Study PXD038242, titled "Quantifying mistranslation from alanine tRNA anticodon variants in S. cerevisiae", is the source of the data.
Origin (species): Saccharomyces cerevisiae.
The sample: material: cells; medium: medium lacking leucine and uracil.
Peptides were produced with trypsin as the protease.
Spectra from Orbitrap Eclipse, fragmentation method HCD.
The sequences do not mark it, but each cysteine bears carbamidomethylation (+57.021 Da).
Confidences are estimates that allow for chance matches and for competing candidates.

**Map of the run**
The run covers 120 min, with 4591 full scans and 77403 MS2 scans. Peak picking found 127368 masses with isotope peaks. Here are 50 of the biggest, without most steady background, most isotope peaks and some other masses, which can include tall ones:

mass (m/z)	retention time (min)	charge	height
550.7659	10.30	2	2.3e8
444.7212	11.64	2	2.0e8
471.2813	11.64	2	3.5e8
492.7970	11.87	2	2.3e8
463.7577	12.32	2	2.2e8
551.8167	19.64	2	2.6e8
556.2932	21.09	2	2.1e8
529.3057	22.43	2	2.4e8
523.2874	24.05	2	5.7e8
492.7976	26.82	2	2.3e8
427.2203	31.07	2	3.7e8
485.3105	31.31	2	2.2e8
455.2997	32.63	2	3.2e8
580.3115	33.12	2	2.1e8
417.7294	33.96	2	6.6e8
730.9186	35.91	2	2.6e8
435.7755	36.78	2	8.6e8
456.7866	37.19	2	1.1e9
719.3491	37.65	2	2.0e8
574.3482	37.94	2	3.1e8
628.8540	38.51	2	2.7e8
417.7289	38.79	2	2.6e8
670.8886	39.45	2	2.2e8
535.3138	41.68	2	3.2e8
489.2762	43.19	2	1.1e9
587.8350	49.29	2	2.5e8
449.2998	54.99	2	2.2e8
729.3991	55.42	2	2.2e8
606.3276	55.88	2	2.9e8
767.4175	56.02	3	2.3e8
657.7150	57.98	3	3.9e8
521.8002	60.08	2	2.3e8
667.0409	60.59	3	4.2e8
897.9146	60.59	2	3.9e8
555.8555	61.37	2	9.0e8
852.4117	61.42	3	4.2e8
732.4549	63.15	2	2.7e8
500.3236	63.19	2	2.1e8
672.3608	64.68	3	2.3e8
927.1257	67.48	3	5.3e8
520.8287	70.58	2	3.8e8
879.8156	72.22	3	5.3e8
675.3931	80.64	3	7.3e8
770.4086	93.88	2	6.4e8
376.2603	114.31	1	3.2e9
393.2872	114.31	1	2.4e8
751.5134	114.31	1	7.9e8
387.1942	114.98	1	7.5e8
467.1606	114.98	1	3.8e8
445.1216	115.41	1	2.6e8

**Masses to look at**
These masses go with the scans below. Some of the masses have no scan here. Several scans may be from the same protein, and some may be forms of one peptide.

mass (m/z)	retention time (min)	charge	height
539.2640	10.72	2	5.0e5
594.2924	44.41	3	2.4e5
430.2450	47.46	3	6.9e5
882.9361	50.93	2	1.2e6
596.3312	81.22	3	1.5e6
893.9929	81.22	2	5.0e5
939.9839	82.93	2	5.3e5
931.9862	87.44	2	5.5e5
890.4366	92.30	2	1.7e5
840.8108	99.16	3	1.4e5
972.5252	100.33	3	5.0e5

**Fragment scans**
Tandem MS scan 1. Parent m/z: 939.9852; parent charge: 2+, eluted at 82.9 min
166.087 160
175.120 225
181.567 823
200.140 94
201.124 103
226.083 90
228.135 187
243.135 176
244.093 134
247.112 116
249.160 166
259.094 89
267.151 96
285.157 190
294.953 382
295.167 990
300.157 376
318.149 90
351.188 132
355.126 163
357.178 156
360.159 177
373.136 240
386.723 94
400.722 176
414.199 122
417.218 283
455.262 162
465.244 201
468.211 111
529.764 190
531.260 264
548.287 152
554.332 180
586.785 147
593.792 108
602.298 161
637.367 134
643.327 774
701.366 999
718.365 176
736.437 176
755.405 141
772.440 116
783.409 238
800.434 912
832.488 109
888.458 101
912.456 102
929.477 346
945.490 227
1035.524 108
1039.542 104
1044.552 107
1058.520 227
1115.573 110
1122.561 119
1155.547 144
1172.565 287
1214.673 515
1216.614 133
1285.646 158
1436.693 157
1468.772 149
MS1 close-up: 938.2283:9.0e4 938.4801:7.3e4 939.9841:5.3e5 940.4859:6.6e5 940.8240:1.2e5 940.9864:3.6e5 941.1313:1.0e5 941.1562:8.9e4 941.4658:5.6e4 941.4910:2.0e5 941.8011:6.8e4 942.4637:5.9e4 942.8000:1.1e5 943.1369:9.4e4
Leading candidate: VM(ox)K(ac)NK(ac)VEENLEGLYL (confidence 75%) or (ac)-VM(ox)KNK(ac)VEENLEGLYL (confidence 5%)
The peaks do not settle the modification site.
Peak identities under the best match: 200.14 = internal NL-CO, 226.08 = internal EN-H2O, 228.14 = internal NL, 243.14 = internal LE, 244.09 = internal EN, 247.11 = b2, 259.09 = internal EE, 285.16 = internal K(ac)N, 295.17 = y2, 300.16 = internal LEG, 318.15 = internal M(ox)K(ac), 355.13 = internal EEN-H2O, 357.18 = internal ENL, 373.14 = internal EEN, 414.20 = internal NLEG, 417.22 = b3, 455.26 = internal K(ac)NK(ac), 465.24 = b7^2, 529.76 = b8^2, 531.26 = b4, 554.33 = internal K(ac)NK(ac)V, 586.79 = b9^2, 602.30 = internal M(ox)K(ac)NK(ac), 637.37 = b5-CH4SO, 643.33 = b10^2, 701.37 = b5, 736.44 = b6-CH4SO, 772.44 = a6, 783.41 = b6-NH3, 800.43 = b6, 912.46 = b7-NH3, 929.48 = b7, 1058.52 = b8, 1155.55 = b9-NH3, 1172.57 = b9, 1285.65 = b10

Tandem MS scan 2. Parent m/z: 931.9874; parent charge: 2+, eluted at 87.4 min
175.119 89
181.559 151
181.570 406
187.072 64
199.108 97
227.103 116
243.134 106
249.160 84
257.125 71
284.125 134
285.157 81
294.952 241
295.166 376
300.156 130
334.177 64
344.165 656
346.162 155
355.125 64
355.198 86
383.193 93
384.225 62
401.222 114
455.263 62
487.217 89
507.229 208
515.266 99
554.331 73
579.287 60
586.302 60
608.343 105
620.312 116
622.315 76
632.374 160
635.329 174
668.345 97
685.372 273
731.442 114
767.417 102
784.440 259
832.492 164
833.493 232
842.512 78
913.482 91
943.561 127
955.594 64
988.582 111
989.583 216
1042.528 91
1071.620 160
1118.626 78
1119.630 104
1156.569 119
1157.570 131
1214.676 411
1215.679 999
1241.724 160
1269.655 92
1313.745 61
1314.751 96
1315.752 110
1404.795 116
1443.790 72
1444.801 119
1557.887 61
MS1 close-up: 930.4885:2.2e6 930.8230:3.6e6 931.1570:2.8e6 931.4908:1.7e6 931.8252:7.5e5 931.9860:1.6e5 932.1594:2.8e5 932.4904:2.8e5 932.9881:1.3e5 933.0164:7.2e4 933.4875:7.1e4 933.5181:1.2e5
Leading candidate: VMK(ac)NK(ac)VEENLEGLYL (confidence 85%)
Peak identities: 295.17 = y2, 401.22 = b3, 515.27 = b4, 635.33 = b10^2, 668.35 = b5-NH3, 685.37 = b5, 767.42 = b6-NH3, 784.44 = b6, 913.48 = b7, 1042.53 = b8, 1156.57 = b9, 1157.57 = b9 isotope, 1269.66 = b10

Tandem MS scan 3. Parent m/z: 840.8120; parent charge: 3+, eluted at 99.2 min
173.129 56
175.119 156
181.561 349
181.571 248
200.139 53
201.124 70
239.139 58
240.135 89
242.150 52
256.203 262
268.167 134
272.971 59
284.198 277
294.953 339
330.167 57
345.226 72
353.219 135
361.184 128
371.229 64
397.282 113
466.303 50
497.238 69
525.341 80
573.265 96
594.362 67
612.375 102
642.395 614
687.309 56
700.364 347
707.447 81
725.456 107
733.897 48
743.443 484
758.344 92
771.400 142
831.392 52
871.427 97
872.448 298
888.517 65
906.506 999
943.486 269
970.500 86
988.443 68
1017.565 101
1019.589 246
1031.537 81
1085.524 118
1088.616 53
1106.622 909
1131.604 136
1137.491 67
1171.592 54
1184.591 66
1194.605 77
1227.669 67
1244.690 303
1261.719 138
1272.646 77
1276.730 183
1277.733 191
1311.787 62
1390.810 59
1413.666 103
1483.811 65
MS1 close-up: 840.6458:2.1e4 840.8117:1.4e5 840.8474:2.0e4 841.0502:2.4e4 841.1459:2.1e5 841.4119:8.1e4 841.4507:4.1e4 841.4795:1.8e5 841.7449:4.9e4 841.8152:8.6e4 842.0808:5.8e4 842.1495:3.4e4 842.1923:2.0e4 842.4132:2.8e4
Leading candidate: K(ac)IIQSLYENLK(ac)SIYTPASLVR (confidence 85%)
Peak identities: 173.13 = internal SL-CO, 175.12 = y1, 201.12 = internal SL, 242.15 = internal IQ, 256.20 = a2, 284.20 = b2, 353.22 = internal LK(ac)S-H2O, 371.23 = internal LK(ac)S, 397.28 = b3, 525.34 = b4, 594.36 = b5-H2O, 612.38 = b5, 642.40 = y6, 707.45 = b6-H2O, 725.46 = b6, 743.44 = y7, 888.52 = b7, 906.51 = y8, 1017.57 = b8, 1019.59 = y9, 1088.62 = y10-H2O, 1106.62 = y10, 1131.60 = b9, 1227.67 = b10-NH3, 1244.69 = b10, 1276.73 = y11, 1277.73 = y11 isotope, 1483.81 = b12-H2O

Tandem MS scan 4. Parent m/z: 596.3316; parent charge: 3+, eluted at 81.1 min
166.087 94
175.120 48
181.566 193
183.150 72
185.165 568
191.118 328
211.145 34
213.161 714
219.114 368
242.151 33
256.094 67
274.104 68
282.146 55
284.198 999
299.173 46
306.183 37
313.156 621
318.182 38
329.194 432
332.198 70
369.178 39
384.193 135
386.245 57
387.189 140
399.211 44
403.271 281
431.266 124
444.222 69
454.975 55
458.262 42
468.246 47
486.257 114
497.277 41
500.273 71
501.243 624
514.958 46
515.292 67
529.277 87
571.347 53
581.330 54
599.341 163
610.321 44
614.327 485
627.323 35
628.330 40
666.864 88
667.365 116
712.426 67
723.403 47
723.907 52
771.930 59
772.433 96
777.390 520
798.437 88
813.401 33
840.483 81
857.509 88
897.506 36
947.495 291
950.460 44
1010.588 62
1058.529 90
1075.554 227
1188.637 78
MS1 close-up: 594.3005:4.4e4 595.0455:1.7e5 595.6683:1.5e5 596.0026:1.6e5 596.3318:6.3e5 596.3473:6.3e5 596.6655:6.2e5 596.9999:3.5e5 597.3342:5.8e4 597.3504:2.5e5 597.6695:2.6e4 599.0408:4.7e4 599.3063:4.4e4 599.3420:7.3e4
Leading candidate: IVGSELIQK(ac)YLGDGPR (confidence 99%)
Peak identities: 175.12 = y1, 185.17 = a2, 213.16 = b2, 242.15 = internal IQ, 256.09 = internal GSE-H2O, 274.10 = internal GSE, 299.17 = internal QK(ac), 329.19 = y3, 387.19 = internal GSEL, 444.22 = y4, 458.26 = a5, 468.25 = b5-H2O, 486.26 = b5, 501.24 = y5, 529.28 = y9-H2O^2, 571.35 = a6, 581.33 = b6-H2O, 599.34 = b6, 614.33 = y6, 712.43 = b7, 777.39 = y7, 840.48 = b8, 947.50 = y8, 1010.59 = b9, 1058.53 = y9-NH3, 1075.55 = y9, 1188.64 = y10

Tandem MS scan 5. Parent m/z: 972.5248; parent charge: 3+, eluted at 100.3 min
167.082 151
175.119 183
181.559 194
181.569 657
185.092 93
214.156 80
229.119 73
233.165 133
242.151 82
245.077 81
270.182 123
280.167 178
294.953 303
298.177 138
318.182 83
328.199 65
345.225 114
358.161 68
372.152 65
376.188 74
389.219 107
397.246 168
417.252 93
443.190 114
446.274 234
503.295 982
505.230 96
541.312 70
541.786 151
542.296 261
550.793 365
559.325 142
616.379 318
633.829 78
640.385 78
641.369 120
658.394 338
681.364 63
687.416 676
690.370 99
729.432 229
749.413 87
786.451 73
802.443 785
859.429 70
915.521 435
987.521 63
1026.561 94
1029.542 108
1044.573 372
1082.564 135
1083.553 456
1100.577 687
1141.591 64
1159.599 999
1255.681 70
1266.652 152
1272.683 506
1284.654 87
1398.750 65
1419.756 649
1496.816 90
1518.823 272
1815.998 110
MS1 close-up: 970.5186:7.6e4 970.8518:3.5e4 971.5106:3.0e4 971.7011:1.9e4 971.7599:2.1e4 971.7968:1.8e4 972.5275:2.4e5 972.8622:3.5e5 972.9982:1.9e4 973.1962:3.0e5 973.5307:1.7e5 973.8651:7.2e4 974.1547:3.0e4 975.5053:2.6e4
Leading candidate: QIFK(ac)VAGENAPSIVFIDEIDAIGTK(ac)R (confidence 90%)
Peak identities: 167.08 = internal PS-H2O, 175.12 = y1, 185.09 = internal PS, 214.16 = a2, 229.12 = internal ID, 242.15 = b2, 245.08 = internal DE, 270.18 = internal K(ac)V, 280.17 = b4^2, 298.18 = internal PSI, 318.18 = internal FK(ac), 328.20 = y2-NH3, 345.23 = y2, 358.16 = internal IDE, 372.15 = internal AGEN, 376.19 = internal FID, 389.22 = b3, 397.25 = internal PSIV, 417.25 = internal FK(ac)V, 446.27 = y3, 503.30 = y4, 505.23 = internal FIDE, 541.31 = b4-H2O, 541.79 = b10-H2O^2, 542.30 = b4-NH3, 550.79 = b10^2, 559.33 = b4, 616.38 = y5, 633.83 = b12-H2O^2, 640.39 = b5-H2O, 641.37 = b5-NH3, 658.39 = b5, 687.42 = y6, 690.37 = b13-H2O^2, 729.43 = b6, 786.45 = b7, 802.44 = y7, 915.52 = y8, 1026.56 = y9-H2O, 1029.54 = b9, 1044.57 = y9, 1082.56 = b10-H2O, 1083.55 = b10-NH3, 1100.58 = b10, 1141.59 = y10-H2O, 1159.60 = y10, 1266.65 = b12-H2O, 1272.68 = y11, 1284.65 = b12, 1419.76 = y12, 1496.82 = b14, 1518.82 = y13, 1816.00 = y16

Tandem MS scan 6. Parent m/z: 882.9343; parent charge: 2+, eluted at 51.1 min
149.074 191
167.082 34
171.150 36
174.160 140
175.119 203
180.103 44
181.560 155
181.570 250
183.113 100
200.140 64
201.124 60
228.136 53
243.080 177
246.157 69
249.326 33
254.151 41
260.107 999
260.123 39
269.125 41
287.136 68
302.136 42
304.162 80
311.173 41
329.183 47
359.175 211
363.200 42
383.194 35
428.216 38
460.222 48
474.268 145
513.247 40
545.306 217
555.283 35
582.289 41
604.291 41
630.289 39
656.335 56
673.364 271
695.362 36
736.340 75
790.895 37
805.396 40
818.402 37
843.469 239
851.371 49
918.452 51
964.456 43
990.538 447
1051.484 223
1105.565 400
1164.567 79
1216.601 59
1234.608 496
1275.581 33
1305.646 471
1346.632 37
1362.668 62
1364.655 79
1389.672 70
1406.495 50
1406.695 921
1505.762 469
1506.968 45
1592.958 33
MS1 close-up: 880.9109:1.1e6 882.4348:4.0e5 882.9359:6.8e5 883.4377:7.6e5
Leading candidate: MQVTAEDFK(ac)QAK(ac)ER (confidence 90%)
Peak identities: 175.12 = y1, 183.11 = internal VT-H2O, 200.14 = internal QV-CO, 201.12 = internal VT, 228.14 = internal QV, 243.08 = b2-NH3, 260.11 = b2, 287.14 = y2-NH3, 302.14 = internal TAE, 304.16 = y2, 311.17 = internal QVT-H2O, 329.18 = internal QVT, 359.18 = b3, 460.22 = b4, 474.27 = y3, 513.25 = b5-H2O, 545.31 = y4, 656.34 = y5-NH3, 673.36 = y5, 843.47 = y6, 990.54 = y7, 1105.57 = y8, 1216.60 = y9-H2O, 1234.61 = y9, 1305.65 = y10, 1389.67 = y11-NH3, 1406.70 = y11, 1505.76 = y12

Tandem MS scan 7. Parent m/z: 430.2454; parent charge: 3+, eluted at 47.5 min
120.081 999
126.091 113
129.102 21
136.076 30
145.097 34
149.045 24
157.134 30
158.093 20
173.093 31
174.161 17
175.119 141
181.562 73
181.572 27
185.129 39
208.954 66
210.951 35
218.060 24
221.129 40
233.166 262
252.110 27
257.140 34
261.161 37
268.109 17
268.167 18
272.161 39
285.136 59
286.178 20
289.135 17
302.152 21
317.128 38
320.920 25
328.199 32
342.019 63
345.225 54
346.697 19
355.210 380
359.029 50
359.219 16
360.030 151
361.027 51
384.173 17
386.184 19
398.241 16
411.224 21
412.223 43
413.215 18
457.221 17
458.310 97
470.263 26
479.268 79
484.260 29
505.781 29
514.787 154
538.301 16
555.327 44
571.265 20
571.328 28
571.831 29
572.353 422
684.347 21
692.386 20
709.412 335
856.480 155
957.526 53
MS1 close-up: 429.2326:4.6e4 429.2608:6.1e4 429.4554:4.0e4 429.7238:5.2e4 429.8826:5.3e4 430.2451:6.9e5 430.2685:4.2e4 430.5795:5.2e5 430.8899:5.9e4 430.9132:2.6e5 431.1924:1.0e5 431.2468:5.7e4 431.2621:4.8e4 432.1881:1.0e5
Leading candidate: FLATFHNLK(ac)R (confidence 99%)
Peak identities: 120.08 = imm. F, 126.09 = imm. K(ac)-NH3, 145.10 = internal AT-CO, 157.13 = internal LA-CO, 158.09 = y1-NH3, 173.09 = internal AT, 175.12 = y1, 185.13 = internal LA, 233.17 = a2, 252.11 = internal HN, 257.14 = internal FH-CO, 261.16 = b2, 268.17 = internal LAT-H2O, 285.14 = internal FH, 286.18 = internal LAT, 328.20 = y2-NH3, 345.23 = y2, 346.70 = y5-NH3^2, 355.21 = y5^2, 386.18 = internal TFH, 398.24 = internal NLK(ac), 457.22 = internal ATFH, 458.31 = y3, 470.26 = y7-H2O^2, 479.27 = y7^2, 505.78 = y8-H2O^2, 514.79 = y8^2, 555.33 = y4-NH3, 571.33 = y9^2, 571.83 = y9^2 isotope, 572.35 = y4, 692.39 = y5-NH3, 709.41 = y5, 856.48 = y6, 957.53 = y7

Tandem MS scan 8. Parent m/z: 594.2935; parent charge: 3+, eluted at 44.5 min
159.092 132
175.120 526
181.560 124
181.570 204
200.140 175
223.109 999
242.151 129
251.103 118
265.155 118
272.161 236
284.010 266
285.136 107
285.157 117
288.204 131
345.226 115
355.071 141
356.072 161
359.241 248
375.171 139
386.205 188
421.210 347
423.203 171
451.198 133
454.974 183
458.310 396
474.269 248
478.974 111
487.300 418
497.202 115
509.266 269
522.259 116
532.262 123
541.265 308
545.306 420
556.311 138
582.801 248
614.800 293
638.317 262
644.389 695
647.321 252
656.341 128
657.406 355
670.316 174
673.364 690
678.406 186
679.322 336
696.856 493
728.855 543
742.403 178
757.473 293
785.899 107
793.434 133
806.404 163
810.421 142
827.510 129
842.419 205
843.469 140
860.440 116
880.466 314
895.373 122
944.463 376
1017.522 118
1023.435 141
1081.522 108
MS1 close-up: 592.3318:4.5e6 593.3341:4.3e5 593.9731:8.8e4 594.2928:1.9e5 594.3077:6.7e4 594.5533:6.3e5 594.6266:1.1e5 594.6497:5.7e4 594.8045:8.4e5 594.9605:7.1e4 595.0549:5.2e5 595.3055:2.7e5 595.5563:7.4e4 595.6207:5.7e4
Leading candidate: M(ox)QVTAEDFK(ac)QAK(ac)ER (confidence 40%)
Peak identities: 175.12 = y1, 375.17 = b3, 474.27 = y3, 545.31 = y4, 656.34 = y5-NH3, 673.36 = y5, 843.47 = y6

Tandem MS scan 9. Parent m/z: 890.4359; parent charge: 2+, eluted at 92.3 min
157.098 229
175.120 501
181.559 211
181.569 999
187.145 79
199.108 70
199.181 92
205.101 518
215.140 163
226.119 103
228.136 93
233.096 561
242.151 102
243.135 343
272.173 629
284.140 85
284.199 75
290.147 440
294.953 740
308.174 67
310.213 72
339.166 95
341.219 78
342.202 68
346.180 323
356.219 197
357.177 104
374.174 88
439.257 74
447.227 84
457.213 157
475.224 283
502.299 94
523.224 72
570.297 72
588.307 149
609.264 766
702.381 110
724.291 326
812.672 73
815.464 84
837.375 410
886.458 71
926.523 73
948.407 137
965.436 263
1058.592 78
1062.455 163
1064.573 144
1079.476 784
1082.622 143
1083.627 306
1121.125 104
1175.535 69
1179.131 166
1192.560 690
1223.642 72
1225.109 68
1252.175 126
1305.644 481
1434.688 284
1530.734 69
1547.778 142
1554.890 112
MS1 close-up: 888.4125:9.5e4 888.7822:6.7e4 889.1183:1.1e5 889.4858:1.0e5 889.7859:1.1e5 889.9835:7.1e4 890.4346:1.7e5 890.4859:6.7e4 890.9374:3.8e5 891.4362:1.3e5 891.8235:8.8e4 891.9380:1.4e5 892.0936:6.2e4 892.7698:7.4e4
Leading candidate: TMLELLNQLDGFDDR (confidence 99%)
Peak identities: 175.12 = y1, 205.10 = a2, 215.14 = internal LE-CO, 228.14 = internal LN, 233.10 = b2, 242.15 = internal QL, 243.14 = internal LE, 290.15 = y2, 341.22 = internal LLN, 346.18 = b3, 356.22 = internal LEL, 357.18 = internal QLD, 374.17 = internal MLE, 447.23 = a4, 457.21 = b4-H2O, 475.22 = b4, 570.30 = b5-H2O, 588.31 = b5, 609.26 = y5, 724.29 = y6, 837.38 = y7, 948.41 = y8-NH3, 965.44 = y8, 1062.46 = y9-NH3, 1079.48 = y9, 1175.54 = y10-NH3, 1192.56 = y10, 1305.64 = y11, 1434.69 = y12, 1530.73 = y13-NH3, 1547.78 = y13

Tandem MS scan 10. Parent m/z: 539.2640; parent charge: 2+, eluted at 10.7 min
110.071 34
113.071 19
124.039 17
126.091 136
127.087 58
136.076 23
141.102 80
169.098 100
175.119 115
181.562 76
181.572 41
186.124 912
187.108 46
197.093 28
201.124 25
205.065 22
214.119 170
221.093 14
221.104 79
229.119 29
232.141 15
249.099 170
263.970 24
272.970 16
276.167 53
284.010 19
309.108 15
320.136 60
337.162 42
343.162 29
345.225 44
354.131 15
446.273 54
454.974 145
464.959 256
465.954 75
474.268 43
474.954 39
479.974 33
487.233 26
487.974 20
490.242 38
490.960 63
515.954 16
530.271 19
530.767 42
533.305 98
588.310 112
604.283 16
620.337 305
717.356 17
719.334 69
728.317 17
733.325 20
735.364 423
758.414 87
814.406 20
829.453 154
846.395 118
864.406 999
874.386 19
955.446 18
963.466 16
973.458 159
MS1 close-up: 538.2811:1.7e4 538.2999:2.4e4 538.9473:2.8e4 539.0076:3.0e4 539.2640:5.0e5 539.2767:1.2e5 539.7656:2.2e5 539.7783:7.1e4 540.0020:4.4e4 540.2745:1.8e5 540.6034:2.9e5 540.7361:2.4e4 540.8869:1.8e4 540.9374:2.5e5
Leading candidate: NVEDSSK(ac)TR (confidence 99%)
Peak identities: 126.09 = imm. K(ac)-NH3, 175.12 = y1, 186.12 = a2, 197.09 = b2-NH3, 201.12 = internal VE-CO, 214.12 = b2, 229.12 = internal VE, 276.17 = y2, 343.16 = b3, 446.27 = y3, 533.31 = y4, 620.34 = y5, 717.36 = y6-H2O, 735.36 = y6, 846.40 = y7-H2O, 864.41 = y7

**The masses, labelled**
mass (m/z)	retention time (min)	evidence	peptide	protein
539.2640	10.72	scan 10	NVEDSSK(ac)TR	AVL9
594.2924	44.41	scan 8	M(ox)QVTAEDFK(ac)QAK(ac)ER (only a guess)	RPT2, if the peptide is right
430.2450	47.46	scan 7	FLATFHNLK(ac)R	AVL9
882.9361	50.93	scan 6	MQVTAEDFK(ac)QAK(ac)ER	RPT2
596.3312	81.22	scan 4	IVGSELIQK(ac)YLGDGPR	RPT2
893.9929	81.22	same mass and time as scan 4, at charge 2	IVGSELIQK(ac)YLGDGPR	RPT2
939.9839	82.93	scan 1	VM(ox)K(ac)NK(ac)VEENLEGLYL (uncertain)	RPT2, if the peptide is right
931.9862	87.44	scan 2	VMK(ac)NK(ac)VEENLEGLYL	RPT2
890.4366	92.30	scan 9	TMLELLNQLDGFDDR	RPT2
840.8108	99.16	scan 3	K(ac)IIQSLYENLK(ac)SIYTPASLVR	AVL9
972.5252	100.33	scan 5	QIFK(ac)VAGENAPSIVFIDEIDAIGTK(ac)R	RPT2

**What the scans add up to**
- Scans 2, 4, 5, 6 and 9: 5 peptides of 26S proteasome regulatory subunit 4 homolog (RPT2, P40327). These scans cover residues 247-262, 266-291, 305-319 and 409-437 of its 437 residues. Scans 1 and 8 may belong here too.
- Scans 3, 7 and 10: 3 peptides of Late secretory pathway protein AVL9 (AVL9, Q12500). These scans cover residues 156-176, 481-490 and 729-737 of its 764 residues.